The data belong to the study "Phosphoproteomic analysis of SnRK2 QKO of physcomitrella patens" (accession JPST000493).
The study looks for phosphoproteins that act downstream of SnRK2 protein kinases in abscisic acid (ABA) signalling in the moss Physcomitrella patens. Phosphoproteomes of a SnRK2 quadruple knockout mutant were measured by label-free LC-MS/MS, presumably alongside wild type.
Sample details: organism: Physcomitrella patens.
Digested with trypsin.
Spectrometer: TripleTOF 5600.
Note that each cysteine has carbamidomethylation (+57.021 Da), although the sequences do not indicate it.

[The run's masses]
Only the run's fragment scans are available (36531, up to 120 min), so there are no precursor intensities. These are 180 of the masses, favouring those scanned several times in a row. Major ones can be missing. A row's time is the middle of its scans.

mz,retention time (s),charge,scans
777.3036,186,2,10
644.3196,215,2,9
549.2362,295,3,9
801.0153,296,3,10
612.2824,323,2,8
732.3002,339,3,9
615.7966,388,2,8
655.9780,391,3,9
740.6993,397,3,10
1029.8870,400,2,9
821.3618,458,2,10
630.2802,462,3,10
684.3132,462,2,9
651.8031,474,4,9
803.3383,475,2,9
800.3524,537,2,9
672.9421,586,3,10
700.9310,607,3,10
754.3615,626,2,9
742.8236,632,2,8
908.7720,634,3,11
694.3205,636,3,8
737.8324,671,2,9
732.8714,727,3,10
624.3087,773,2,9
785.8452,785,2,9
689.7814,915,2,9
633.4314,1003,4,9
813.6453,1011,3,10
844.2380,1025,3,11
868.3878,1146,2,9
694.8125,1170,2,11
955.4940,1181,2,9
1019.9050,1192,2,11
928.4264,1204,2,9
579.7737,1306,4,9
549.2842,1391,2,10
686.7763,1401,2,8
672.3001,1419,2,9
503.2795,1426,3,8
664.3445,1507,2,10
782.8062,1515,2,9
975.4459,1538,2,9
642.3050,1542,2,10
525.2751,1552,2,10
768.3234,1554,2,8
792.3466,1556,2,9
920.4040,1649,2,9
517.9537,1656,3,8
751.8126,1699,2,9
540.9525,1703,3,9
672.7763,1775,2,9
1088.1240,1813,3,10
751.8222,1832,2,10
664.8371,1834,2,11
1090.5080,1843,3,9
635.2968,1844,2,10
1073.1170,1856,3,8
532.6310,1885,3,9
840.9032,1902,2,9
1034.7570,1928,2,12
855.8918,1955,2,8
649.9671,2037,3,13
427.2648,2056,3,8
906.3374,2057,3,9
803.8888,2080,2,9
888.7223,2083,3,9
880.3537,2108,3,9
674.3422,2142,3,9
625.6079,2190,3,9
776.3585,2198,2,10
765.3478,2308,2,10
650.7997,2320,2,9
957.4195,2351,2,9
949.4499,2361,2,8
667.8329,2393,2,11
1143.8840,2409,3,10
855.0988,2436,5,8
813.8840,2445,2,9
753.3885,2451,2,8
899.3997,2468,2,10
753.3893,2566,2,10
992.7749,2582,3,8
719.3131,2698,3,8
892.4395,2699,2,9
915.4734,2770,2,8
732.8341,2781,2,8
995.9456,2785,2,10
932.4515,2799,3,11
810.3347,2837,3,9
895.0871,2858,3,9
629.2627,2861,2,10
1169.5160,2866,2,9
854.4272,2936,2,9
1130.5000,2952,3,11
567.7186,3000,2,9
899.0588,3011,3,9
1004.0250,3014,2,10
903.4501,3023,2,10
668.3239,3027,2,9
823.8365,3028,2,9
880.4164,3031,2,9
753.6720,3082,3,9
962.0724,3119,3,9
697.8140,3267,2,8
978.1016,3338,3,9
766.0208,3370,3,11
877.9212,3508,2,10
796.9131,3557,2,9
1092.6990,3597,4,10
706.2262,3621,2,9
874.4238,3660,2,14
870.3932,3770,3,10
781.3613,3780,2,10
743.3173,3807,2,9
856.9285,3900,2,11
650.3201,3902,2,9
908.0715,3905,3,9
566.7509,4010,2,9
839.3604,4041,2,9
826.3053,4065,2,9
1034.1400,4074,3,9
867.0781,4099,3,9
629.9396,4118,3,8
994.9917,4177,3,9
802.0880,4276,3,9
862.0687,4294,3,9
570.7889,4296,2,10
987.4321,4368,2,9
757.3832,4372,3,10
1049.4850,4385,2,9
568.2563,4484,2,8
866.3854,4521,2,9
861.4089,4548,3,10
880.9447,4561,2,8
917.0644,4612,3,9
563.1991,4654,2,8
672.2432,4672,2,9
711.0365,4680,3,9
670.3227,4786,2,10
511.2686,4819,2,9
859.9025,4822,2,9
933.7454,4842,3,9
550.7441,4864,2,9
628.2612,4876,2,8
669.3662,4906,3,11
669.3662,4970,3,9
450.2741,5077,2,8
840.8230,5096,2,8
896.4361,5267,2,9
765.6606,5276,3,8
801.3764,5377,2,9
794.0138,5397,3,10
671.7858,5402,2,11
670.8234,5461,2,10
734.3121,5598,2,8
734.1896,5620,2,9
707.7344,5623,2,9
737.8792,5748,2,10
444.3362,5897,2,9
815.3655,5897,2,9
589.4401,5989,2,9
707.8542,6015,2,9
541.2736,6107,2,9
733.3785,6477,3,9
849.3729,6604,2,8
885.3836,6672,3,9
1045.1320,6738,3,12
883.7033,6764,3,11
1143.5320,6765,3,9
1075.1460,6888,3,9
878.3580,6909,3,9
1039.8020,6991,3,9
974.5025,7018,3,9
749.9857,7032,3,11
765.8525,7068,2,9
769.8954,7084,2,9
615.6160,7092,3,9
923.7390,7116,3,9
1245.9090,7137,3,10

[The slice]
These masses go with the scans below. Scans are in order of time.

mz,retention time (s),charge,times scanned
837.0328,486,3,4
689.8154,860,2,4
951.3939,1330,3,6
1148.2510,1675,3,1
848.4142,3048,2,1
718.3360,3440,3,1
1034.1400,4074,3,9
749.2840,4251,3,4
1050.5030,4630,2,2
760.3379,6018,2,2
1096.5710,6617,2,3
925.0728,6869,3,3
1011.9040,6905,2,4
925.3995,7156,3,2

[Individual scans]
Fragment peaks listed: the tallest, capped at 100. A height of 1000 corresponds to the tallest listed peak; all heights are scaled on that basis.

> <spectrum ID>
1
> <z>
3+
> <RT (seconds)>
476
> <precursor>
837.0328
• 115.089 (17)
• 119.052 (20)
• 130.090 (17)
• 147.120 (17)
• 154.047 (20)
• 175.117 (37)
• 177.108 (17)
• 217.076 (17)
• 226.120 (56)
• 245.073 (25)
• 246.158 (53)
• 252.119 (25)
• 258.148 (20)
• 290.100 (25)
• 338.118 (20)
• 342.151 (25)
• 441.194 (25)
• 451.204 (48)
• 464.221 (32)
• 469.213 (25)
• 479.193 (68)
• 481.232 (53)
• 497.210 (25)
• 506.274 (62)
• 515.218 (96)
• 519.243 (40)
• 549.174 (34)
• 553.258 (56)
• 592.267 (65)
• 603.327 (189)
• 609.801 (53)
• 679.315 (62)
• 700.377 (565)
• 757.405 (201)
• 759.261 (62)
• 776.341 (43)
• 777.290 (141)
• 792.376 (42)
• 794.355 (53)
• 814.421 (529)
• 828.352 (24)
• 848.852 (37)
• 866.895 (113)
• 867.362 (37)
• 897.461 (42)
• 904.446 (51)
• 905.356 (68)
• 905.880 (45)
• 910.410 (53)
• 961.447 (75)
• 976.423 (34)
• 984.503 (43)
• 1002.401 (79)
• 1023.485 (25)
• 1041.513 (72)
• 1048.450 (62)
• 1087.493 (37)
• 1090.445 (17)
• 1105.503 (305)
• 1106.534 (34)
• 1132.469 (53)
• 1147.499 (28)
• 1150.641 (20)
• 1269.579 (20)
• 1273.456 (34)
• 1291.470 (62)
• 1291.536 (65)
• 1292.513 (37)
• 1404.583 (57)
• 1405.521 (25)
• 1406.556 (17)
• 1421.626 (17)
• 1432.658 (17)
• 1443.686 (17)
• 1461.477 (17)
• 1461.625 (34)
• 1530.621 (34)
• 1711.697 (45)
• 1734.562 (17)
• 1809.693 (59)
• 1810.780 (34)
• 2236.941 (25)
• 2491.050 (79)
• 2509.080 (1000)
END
Peak annotations:
y1 175.117
internal PQ 226.120
y2 246.158
internal SSD 290.100
a5 469.213
b5-H2O 479.193
y9++ 481.232
b5 497.210
y4 506.274
y11++ 553.258
y5 603.327
y12++ 609.801
b7-H3PO4 679.315
y6 700.377
y7 757.405
b7 777.290
y8 814.421
y17++ 866.895
y9-CH4SO 897.461
b18++ 905.356
y9 961.447
b9 1002.401
y11-CH4SO 1041.513
y11-H2O 1087.493
y11 1105.503
b22++ 1132.469
y22++ 1147.499
b12 1291.470
b13 1404.583
y15-CH4SO 1443.686
b14 1461.625
b15-H2O 1530.621
b18 1809.693
precursor 2509.080
Shortlist:
1. SQSGHLS(ph)PQSSDLGSM(ox)GGPPPYAR (confidence 0.95)

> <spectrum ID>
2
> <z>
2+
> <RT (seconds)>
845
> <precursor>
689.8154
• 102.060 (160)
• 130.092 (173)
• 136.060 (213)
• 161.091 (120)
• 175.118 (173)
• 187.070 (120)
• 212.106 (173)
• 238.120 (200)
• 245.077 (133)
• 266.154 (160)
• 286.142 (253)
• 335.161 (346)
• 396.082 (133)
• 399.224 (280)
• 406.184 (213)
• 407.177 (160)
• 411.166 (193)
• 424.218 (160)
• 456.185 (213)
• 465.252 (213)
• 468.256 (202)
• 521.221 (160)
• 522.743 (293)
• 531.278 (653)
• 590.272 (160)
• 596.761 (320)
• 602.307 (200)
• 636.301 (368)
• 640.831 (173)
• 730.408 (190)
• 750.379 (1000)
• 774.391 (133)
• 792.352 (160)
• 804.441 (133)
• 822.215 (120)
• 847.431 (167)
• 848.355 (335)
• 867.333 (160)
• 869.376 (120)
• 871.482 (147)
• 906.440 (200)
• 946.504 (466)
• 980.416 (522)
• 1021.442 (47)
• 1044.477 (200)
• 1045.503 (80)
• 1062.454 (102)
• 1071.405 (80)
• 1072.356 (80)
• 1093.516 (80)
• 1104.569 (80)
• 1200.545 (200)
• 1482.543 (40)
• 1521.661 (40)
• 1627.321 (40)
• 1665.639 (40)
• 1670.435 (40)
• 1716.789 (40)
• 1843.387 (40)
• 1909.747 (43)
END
Peak annotations:
y2 161.091
b2 187.070
b3 286.142
y4 335.161
b4 399.224
y6 531.278
y7 602.307
precursor-H3PO4++ 640.831
b8-H3PO4 750.379
b9-H3PO4 847.431
b8 848.355
b10-H3PO4 946.504
y10 980.416
b10 1044.477
b12-H2O 1200.545
Shortlist:
1. DAVIS(ph)PNAPVSSAA (confidence 0.99)

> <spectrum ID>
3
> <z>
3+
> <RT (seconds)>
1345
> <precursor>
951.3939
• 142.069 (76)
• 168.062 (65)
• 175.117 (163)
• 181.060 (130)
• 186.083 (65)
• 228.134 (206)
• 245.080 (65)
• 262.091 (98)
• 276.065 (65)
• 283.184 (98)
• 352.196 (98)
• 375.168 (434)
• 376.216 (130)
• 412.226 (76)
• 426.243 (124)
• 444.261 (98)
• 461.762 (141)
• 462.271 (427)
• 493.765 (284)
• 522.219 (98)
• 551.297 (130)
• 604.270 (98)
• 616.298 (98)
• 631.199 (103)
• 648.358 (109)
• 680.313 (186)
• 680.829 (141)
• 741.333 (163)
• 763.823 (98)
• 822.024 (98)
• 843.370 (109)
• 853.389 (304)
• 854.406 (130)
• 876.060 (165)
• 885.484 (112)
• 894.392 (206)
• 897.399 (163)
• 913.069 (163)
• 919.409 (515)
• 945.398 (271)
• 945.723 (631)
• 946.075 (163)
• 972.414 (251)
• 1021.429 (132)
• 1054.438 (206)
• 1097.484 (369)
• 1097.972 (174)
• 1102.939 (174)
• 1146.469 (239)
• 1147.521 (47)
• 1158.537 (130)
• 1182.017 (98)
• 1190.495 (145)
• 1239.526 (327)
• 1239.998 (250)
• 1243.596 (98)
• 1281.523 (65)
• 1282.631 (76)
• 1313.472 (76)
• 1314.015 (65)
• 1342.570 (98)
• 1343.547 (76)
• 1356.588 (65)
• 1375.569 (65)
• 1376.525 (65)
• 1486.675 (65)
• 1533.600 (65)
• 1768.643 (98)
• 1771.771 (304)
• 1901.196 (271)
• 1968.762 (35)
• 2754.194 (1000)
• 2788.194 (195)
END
Peak annotations:
y1 175.117
b2 228.134
b3 375.168
y4-CH4SO 412.226
y8++ 493.765
y11++ 680.313
y7 885.484
precursor-H2O+++ 945.398
precursor-NH3+++ 945.723
y17-H3PO4++ 972.414
y17++ 1021.429
y19-H3PO4++ 1097.484
y18++ 1102.939
y19++ 1146.469
y20-H3PO4++ 1190.495
y20++ 1239.526
b15-H3PO4 1768.643
y15-H3PO4 1771.771
Shortlist:
1. LNM(ox)WSYGDVES(ph)DEEDTPRRPM(ox)GR (confidence 0.85)

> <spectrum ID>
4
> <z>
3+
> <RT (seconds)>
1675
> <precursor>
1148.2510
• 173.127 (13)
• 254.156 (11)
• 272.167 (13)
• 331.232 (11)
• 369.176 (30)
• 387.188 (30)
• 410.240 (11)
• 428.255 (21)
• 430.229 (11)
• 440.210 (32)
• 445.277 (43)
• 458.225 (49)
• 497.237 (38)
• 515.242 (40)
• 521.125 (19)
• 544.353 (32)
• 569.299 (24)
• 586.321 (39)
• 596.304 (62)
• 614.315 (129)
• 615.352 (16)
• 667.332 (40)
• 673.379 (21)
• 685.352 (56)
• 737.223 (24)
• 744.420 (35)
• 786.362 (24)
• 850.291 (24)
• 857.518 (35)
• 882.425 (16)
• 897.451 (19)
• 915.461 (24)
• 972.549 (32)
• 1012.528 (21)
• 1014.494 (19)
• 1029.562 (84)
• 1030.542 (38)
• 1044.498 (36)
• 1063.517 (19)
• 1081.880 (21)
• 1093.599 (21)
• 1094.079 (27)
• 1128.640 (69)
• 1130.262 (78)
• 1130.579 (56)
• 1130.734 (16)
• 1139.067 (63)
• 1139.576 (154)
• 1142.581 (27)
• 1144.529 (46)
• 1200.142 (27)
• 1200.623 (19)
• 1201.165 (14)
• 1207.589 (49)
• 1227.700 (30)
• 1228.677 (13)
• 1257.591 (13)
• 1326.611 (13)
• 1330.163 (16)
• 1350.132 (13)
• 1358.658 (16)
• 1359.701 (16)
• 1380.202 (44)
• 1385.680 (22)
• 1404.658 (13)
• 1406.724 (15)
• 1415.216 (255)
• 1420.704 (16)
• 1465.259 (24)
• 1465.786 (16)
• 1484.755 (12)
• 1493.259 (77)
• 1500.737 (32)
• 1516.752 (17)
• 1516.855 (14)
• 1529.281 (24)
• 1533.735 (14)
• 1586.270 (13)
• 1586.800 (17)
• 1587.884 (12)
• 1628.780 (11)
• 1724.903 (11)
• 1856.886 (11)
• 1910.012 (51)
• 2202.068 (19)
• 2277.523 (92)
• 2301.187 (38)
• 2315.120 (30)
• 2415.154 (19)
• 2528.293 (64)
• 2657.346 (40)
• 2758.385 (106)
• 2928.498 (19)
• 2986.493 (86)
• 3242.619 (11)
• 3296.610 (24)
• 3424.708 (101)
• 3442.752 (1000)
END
Peak annotations:
a2 173.127
y3 331.232
b4-H2O 369.176
b4 387.188
y4-NH3 428.255
a5 430.229
b5-H2O 440.210
y4 445.277
b5 458.225
b6-H2O 497.237
b6 515.242
y5 544.353
a7 586.321
b7-H2O 596.304
b7 614.315
b8-H2O 667.332
y6 673.379
b8 685.352
y7 744.420
y8 857.518
y9 972.549
y10-NH3 1012.528
b20++ 1014.494
y10 1029.562
b11 1044.498
y11 1128.640
precursor-NH3+++ 1142.581
y23++ 1200.142
b24++ 1207.589
y12 1227.700
b13 1257.591
b28++ 1385.680
y27-NH3++ 1406.724
y27++ 1415.216
y29-NH3++ 1484.755
y29++ 1493.259
b15 1533.735
y31++ 1586.270
y16 1587.884
y17 1724.903
y19 1910.012
b23 2315.120
y24 2528.293
y25 2657.346
y26 2758.385
y28 2928.498
y32 3242.619
b33 3296.610
precursor 3442.752
Shortlist:
1. SLADAGVATEEVNYINAHATSTVVGDLAEVNAIK (confidence 0.99)

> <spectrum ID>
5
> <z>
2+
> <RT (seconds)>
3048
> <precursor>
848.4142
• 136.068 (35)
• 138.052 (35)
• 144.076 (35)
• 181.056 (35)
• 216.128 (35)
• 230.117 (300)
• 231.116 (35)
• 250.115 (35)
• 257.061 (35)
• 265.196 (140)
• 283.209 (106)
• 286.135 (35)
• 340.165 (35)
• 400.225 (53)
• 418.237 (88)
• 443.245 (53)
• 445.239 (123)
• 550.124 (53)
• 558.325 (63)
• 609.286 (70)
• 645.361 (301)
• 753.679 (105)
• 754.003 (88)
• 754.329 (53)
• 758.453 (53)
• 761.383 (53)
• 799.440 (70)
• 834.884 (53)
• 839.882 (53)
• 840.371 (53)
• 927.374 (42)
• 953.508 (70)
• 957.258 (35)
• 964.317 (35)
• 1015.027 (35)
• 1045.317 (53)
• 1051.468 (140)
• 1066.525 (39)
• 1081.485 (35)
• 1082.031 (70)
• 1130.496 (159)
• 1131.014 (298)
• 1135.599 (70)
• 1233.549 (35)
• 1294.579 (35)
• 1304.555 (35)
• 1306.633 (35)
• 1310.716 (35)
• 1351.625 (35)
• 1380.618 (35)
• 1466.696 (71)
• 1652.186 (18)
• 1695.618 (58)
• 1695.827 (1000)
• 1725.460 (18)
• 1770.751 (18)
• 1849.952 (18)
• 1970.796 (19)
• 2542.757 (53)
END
Peak annotations:
y2 230.117
y4 445.239
y5 558.325
y6 645.361
y7 758.453
y14++ 761.383
precursor-H3PO4++ 799.440
b10-H3PO4 953.508
b10 1051.468
y13-H3PO4 1310.716
y12 1351.625
b14 1466.696
precursor 1695.827
Shortlist:
1. SSLGSES(ph)PLISISKPN (confidence 0.80)
2. SSLGS(ph)ESPLISISKPN (confidence 0.10)
3. SSLGS(ph)ESPLISLSKPN (confidence 0.10)

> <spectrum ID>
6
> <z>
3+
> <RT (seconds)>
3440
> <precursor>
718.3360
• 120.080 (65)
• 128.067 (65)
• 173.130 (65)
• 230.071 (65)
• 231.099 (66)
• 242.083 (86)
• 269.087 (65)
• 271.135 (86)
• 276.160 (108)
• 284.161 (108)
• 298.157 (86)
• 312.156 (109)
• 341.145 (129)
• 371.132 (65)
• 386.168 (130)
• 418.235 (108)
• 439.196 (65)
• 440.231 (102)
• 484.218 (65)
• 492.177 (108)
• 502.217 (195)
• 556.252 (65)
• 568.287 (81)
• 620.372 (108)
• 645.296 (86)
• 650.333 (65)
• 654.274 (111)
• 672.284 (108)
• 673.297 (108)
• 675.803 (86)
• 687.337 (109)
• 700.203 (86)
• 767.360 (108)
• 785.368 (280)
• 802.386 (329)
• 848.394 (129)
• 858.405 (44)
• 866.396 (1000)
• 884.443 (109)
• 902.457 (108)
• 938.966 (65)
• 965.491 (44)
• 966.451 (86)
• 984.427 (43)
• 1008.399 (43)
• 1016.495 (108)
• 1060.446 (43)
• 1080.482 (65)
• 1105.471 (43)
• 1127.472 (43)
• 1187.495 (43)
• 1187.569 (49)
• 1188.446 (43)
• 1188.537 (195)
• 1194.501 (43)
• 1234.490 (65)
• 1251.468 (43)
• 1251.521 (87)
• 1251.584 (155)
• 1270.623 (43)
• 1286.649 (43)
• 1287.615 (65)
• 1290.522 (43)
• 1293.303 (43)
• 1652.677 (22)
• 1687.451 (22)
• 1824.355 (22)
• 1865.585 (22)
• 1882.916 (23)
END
Peak annotations:
y2 276.160
internal VGND 386.168
internal SEQM(ox) 492.177
b5 502.217
b7-H2O 672.284
y12++ 675.803
b8-H2O 785.368
y7-H2O 848.394
y7 866.396
b9-H2O 884.443
b9 902.457
y9-CH4SO 1016.495
y9 1080.482
b12 1188.537
b13 1287.615
Shortlist:
1. DGSELSTIVGNDVSEQM(ox)VQ(deam)K (confidence 0.65)
2. DGSELSTIVGNDVSEQ(deam)M(ox)VQK (confidence 0.10)
The doubt is over which residue is modified.

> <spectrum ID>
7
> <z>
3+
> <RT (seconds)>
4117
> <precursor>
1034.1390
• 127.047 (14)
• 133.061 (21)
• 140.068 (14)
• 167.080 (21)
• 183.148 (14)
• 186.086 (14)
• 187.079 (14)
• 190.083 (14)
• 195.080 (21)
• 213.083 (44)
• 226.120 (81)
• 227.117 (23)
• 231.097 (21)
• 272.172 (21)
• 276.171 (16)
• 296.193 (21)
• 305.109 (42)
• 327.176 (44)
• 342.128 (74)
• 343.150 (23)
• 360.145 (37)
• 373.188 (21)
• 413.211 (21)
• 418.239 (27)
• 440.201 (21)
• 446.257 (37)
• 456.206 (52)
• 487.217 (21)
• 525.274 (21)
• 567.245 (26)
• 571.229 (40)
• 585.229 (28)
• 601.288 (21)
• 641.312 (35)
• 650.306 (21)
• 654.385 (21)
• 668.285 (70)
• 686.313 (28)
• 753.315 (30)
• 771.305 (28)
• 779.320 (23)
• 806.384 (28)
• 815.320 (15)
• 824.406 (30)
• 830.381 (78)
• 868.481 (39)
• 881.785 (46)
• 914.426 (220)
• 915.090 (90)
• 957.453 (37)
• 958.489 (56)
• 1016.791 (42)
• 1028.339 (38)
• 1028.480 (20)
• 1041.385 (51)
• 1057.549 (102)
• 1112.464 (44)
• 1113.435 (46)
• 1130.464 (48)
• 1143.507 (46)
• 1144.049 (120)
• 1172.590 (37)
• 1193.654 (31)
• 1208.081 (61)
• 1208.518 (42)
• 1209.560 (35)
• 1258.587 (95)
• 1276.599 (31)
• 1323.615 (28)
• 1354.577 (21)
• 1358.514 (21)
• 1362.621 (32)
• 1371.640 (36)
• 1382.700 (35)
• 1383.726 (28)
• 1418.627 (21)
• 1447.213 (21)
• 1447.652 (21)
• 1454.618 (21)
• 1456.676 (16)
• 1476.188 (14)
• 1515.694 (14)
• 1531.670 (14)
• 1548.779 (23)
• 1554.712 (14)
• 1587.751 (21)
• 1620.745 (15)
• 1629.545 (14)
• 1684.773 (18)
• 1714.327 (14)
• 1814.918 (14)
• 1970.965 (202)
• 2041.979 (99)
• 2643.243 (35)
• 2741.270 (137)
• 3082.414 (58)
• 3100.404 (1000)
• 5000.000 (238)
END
Peak annotations:
y1 133.061
y2 190.083
b2-H2O 213.083
b2 231.097
y3 305.109
b3-H2O 342.128
b3 360.145
b5-H2O 567.245
y6-NH3 601.288
internal PDSLLD 641.312
b6-H2O 668.285
b6 686.313
y8 830.381
y25+++ 914.426
y9 958.489
precursor-NH3+++ 1028.480
b9-H2O 1041.385
y10 1057.549
b10-NH3 1113.435
b10 1130.464
y11 1172.590
y22++ 1208.081
y23++ 1258.587
y25-NH3++ 1362.621
y13 1382.700
b26-NH3++ 1447.652
b13 1454.618
b27-NH3++ 1476.188
y15-H3PO4 1548.779
b15-H3PO4 1620.745
y18 1970.965
y19 2041.979
y25-H3PO4 2643.243
y25 2741.270
precursor 3100.404
Shortlist:
1. ETEPQTEDEAPRAPS(ph)PIDVKPDSLLDGN (confidence 0.99)

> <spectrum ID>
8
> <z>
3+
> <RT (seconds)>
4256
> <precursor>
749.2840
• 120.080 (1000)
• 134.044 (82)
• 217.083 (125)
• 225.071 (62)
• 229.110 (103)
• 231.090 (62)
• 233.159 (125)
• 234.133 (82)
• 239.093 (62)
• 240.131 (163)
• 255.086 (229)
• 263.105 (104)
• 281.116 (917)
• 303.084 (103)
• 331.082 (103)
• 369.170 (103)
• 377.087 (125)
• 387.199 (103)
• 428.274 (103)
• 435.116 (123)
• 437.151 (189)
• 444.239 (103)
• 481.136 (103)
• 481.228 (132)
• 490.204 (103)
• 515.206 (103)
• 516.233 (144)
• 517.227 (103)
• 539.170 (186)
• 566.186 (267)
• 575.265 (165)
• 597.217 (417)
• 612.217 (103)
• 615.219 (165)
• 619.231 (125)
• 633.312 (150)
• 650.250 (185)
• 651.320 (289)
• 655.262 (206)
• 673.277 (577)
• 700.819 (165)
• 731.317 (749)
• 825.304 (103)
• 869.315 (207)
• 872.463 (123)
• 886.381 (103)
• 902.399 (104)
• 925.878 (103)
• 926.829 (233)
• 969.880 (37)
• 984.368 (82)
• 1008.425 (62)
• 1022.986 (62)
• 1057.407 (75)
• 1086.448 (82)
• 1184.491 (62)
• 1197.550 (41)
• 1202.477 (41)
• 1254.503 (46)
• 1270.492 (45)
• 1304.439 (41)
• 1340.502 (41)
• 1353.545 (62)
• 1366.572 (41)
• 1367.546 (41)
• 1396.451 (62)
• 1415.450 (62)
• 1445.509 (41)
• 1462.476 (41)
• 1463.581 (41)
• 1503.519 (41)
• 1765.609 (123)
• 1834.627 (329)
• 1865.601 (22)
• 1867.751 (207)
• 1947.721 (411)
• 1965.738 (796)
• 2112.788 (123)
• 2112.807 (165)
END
Peak annotations:
F immonium 120.080
y1 134.044
b2-H2O 240.131
y2-H2O 263.105
y2 281.116
b3-H2O 369.170
internal DDM(ox)G 435.116
y4 481.228
b4 516.233
b7 902.399
b15++ 926.829
b9-H3PO4 1086.448
b14 1765.609
b15-H2O 1834.627
b16-H3PO4 1867.751
b16-H2O 1947.721
b16 1965.738
b17 2112.807
Shortlist:
1. KEEEKEES(ph)DDDM(ox)GFSLFD (confidence 0.85)

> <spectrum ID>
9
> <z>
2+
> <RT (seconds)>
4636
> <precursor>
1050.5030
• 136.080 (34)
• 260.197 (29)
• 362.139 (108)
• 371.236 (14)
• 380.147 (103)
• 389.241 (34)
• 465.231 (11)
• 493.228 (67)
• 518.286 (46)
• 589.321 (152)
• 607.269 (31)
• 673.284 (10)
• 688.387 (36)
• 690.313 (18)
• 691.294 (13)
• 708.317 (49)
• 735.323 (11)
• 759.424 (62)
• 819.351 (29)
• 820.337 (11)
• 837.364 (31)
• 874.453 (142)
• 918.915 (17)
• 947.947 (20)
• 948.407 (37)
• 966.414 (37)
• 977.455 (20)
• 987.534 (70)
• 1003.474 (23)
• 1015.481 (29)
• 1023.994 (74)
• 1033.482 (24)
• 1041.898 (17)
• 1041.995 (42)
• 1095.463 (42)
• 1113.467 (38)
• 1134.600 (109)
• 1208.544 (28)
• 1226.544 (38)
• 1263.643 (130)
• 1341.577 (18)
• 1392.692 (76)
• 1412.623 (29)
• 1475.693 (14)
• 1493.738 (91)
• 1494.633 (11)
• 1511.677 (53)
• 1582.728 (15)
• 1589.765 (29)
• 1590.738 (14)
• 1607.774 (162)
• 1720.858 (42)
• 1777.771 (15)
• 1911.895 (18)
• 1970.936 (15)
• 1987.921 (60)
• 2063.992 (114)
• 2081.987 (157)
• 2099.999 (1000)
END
Peak annotations:
y2 260.197
b3-H2O 362.139
y3-H2O 371.236
b3 380.147
y3 389.241
a4 465.231
b4 493.228
y4 518.286
y5 589.321
b5 607.269
y6 688.387
b6-H2O 690.313
b6-NH3 691.294
b6 708.317
y7 759.424
b7-H2O 819.351
b7-NH3 820.337
b7 837.364
y8 874.453
b8-H2O 948.407
b8 966.414
y9 987.534
precursor-NH3++ 1041.995
b9-H2O 1095.463
b9 1113.467
y10 1134.600
b10-H2O 1208.544
b10 1226.544
y11 1263.643
b11 1341.577
y12 1392.692
b12 1412.623
y13 1493.738
b13 1511.677
b14 1582.728
y14-H2O 1589.765
y14-NH3 1590.738
y14 1607.774
y15 1720.858
precursor 2099.999
Shortlist:
1. DTYLNTEEFIDAVAEELK (confidence 0.99)

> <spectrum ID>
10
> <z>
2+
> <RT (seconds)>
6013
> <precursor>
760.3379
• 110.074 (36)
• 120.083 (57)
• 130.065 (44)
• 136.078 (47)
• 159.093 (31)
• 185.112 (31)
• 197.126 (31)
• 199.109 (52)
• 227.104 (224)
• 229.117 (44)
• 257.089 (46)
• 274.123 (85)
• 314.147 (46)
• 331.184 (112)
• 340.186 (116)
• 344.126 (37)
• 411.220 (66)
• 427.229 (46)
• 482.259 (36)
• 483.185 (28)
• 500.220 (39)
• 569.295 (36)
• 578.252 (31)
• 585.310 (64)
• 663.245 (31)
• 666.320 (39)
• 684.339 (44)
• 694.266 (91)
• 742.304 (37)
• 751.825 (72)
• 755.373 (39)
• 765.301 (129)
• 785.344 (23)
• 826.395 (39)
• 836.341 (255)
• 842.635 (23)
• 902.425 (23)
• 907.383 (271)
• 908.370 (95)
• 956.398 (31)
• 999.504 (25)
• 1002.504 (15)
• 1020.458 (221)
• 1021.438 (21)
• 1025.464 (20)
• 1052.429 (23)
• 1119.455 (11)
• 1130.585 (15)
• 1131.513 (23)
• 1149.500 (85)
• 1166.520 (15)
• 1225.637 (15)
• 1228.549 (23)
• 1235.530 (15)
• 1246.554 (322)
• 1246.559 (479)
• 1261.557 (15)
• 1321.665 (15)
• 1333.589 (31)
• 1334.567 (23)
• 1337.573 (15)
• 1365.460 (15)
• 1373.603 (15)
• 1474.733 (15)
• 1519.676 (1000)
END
Peak annotations: nothing assigned
Shortlist: no confident match

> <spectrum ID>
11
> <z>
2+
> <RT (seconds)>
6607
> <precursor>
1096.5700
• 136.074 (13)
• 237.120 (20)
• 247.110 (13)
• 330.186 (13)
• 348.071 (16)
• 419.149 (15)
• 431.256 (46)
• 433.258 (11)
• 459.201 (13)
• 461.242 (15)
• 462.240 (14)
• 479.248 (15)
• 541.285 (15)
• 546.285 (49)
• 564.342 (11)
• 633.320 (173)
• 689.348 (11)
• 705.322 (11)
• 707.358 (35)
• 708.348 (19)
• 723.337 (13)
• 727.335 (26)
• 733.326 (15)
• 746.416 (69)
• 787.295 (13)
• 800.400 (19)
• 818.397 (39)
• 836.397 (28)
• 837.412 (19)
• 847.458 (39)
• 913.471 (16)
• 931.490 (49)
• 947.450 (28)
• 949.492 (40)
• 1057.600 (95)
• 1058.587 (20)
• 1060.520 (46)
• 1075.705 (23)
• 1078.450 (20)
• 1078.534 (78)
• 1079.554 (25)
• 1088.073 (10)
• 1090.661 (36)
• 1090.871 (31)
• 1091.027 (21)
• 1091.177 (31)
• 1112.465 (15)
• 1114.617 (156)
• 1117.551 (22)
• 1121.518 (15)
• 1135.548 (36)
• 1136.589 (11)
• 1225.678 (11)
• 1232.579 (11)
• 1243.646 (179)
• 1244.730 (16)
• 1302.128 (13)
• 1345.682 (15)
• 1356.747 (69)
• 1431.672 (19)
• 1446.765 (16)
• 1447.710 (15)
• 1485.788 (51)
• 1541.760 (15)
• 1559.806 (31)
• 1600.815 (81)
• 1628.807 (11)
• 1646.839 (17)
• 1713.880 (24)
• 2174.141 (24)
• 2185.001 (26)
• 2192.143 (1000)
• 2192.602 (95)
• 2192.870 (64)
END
Peak annotations:
Y immonium 136.074
y4 431.256
b4-H2O 461.242
b4 479.248
y5 546.285
y6 633.320
b6-H2O 689.348
b6 707.358
y7 746.416
b7-H2O 818.397
b7 836.397
y8 847.458
b8-H2O 931.490
b8 949.492
y10 1057.600
b9-H2O 1060.520
b9 1078.534
precursor-NH3++ 1088.073
y11 1114.617
b10-H2O 1117.551
b10 1135.548
y12 1243.646
b12 1345.682
y13 1356.747
b13 1446.765
y14 1485.788
b14 1559.806
y15 1600.815
b15 1646.839
y16 1713.880
precursor 2192.143
Shortlist:
1. LTYTLDEIEGPLTISN(deam)GNLK (confidence 0.98)

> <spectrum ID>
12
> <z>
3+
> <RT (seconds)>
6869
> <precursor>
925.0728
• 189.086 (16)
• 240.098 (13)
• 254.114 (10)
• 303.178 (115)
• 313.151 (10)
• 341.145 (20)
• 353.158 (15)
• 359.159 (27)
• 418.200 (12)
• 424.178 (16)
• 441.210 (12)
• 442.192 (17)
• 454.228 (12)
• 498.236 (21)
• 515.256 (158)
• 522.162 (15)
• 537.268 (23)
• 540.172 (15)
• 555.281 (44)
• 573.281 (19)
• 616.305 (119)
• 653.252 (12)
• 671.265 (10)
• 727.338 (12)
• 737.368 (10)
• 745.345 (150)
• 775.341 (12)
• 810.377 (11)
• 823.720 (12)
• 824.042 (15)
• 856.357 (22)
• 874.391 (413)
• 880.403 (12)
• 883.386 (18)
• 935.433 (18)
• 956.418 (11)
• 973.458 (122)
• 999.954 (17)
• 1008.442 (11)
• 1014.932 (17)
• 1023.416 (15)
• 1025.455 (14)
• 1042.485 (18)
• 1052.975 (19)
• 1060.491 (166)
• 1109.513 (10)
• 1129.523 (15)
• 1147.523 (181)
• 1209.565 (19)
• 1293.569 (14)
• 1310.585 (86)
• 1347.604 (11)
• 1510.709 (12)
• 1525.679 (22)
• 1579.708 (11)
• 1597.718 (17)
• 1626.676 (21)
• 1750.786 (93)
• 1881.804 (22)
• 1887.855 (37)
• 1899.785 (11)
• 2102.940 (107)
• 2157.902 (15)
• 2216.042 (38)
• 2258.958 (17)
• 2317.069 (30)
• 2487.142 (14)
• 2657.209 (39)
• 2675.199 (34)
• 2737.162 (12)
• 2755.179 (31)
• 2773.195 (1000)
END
Peak annotations:
b2 189.086
y3 303.178
internal PQS 313.151
internal PDGA 341.145
internal SQH 353.158
b4-H3PO4 359.159
y4 418.200
internal PQSQ 441.210
y5-NH3 498.236
y5 515.256
b5-H2O 540.172
b6-H3PO4 573.281
y6 616.305
b6-H2O 653.252
b6 671.265
y7-H2O 727.338
y7 745.345
y8 874.391
y9 973.458
y18-NH3++ 999.954
b18++ 1014.932
b9 1023.416
y10-H2O 1042.485
y10 1060.491
y11-H2O 1129.523
y11 1147.523
y22++ 1209.565
y12-NH3 1293.569
y12 1310.585
y14 1525.679
b14 1626.676
y16 1750.786
b17-H2O 1881.804
y17 1887.855
y19 2102.940
b19 2157.902
y20 2216.042
b20 2258.958
y21 2317.069
y23-H3PO4 2487.142
precursor 2773.195
Shortlist:
1. TSS(ph)TTLSQHPQSQYSSVEETPDGAR (confidence 0.85)
2. TS(ph)STTLSQHPQSQYSSVEETPDGAR (confidence 0.05)
The doubt is over which residue is modified.

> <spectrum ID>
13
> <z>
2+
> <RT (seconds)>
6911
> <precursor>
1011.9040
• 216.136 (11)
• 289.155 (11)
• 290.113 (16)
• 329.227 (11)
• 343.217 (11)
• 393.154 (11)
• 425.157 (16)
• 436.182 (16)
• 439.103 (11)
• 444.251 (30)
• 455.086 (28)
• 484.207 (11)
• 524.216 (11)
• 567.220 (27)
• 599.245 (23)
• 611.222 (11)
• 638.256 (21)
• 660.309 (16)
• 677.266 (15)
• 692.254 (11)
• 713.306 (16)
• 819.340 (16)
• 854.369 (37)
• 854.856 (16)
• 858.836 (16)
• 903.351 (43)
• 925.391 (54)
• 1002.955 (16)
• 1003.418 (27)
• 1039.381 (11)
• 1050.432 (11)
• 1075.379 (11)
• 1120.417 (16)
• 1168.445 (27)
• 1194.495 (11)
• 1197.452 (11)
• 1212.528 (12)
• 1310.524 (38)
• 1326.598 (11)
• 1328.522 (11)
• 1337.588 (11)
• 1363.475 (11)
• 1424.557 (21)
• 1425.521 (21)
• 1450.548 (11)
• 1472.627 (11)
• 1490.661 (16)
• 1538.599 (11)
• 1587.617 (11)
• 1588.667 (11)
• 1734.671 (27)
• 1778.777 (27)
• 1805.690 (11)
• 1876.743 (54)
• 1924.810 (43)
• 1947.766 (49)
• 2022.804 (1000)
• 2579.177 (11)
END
Peak annotations:
b2 216.136
y4 289.155
y5 436.182
b4 444.251
internal PDEAA 484.207
y6 599.245
b6 660.309
y7 713.306
b16-H3PO4++ 854.369
b15-H2O++ 858.836
b16++ 903.351
b18-H3PO4++ 925.391
b9 1039.381
b10 1168.445
b12-H3PO4 1212.528
b12 1310.524
b13-H3PO4 1326.598
y13 1363.475
b13 1424.557
b14 1587.617
b15 1734.671
b17-H3PO4 1778.777
b16 1805.690
b17 1876.743
b18 1947.766
precursor 2022.804
Shortlist:
1. SKLDSES(ph)PDEAANYM(ox)AAAG (confidence 0.95)

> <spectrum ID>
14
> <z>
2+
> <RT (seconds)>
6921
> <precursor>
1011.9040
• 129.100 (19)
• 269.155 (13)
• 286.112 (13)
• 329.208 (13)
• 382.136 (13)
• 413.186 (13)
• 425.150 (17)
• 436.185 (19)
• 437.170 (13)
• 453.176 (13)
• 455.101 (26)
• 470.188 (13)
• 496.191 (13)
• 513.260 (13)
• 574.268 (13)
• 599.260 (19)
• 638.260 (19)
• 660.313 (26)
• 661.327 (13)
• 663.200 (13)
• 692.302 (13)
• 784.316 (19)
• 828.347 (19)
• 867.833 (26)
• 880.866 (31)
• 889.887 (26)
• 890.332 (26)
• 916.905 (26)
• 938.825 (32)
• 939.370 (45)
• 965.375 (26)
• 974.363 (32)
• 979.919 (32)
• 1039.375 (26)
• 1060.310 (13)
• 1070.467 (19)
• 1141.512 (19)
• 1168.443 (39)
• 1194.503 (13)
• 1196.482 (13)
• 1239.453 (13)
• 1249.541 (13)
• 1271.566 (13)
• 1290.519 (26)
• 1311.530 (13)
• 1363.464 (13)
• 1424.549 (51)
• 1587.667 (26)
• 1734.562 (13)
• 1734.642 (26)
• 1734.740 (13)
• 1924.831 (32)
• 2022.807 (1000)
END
Same precursor as scan 13 and at about the same time. The peaks in common include scan 13's b6, b9, b10, b13, b15, y5 and y13.
Peak annotations:
y5 436.185
b5-H2O 513.260
y6 599.260
b6 660.313
y8 784.316
b15++ 867.833
b17-H3PO4++ 889.887
b18-H2O++ 965.375
b18++ 974.363
b9 1039.375
b10-H3PO4 1070.467
b11-H3PO4 1141.512
b10 1168.443
y12 1196.482
b11 1239.453
y13 1363.464
b13 1424.549
b15 1734.642
Shortlist:
1. SKLDSES(ph)PDEAANYM(ox)AAAG (confidence 0.85)

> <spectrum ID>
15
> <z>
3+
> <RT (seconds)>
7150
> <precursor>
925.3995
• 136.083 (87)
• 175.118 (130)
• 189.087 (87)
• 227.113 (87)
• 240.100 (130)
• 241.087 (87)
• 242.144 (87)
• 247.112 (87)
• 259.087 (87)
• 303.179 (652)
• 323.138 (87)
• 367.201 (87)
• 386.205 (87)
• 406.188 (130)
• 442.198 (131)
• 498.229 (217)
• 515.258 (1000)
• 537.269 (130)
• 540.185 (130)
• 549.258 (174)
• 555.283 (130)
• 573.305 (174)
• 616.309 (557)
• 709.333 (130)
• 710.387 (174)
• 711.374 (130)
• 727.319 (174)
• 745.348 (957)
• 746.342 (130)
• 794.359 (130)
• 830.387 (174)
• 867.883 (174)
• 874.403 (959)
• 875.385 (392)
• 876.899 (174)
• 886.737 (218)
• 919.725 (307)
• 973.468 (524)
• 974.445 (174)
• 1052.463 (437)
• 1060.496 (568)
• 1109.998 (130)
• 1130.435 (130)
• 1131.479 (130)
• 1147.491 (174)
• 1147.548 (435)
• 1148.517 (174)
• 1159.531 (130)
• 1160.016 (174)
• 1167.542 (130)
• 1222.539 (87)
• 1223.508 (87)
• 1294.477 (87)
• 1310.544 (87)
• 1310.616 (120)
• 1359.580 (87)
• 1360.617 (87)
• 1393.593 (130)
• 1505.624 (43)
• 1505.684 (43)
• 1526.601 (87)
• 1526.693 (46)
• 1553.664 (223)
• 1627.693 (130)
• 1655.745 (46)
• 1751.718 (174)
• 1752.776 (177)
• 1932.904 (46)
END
Peak annotations:
y1 175.118
b2 189.087
y3 303.179
y5-NH3 498.229
y5 515.258
y6 616.309
y7 745.348
y8 874.403
y9 973.468
y10 1060.496
y20++ 1148.517
Shortlist:
1. TSSTTLSQHPQSQYS(ph)SVEETPDGAR via the M+1 peak (confidence 0.10)
2. TSSTTLSQHPQS(ph)QYSSVEETPDGAR via the M+1 peak (confidence 0.10)
3. TSSTTLS(ph)QHPQSQYSSVEETPDGAR via the M+1 peak (confidence 0.10)
4. TSSTTLS(ph)QHPQSQ(deam)YSSVEETPDGAR (confidence 0.10)

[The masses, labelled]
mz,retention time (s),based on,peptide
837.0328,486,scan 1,SQSGHLS(ph)PQSSDLGSM(ox)GGPPPYAR
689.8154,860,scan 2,DAVIS(ph)PNAPVSSAA
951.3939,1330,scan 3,LNM(ox)WSYGDVES(ph)DEEDTPRRPM(ox)GR
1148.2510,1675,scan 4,SLADAGVATEEVNYINAHATSTVVGDLAEVNAIK
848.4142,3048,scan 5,SSLGSES(ph)PLISISKPN (site uncertain)
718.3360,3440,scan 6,DGSELSTIVGNDVSEQM(ox)VQ(deam)K (uncertain)
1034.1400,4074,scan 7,ETEPQTEDEAPRAPS(ph)PIDVKPDSLLDGN
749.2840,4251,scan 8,KEEEKEES(ph)DDDM(ox)GFSLFD
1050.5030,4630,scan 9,DTYLNTEEFIDAVAEELK
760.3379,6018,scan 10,unknown
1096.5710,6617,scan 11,LTYTLDEIEGPLTISN(deam)GNLK
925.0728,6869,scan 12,TSS(ph)TTLSQHPQSQYSSVEETPDGAR (site uncertain)
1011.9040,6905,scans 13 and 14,SKLDSES(ph)PDEAANYM(ox)AAAG
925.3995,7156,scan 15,TSSTTLSQHPQSQYS(ph)SVEETPDGAR via the M+1 peak (only a guess)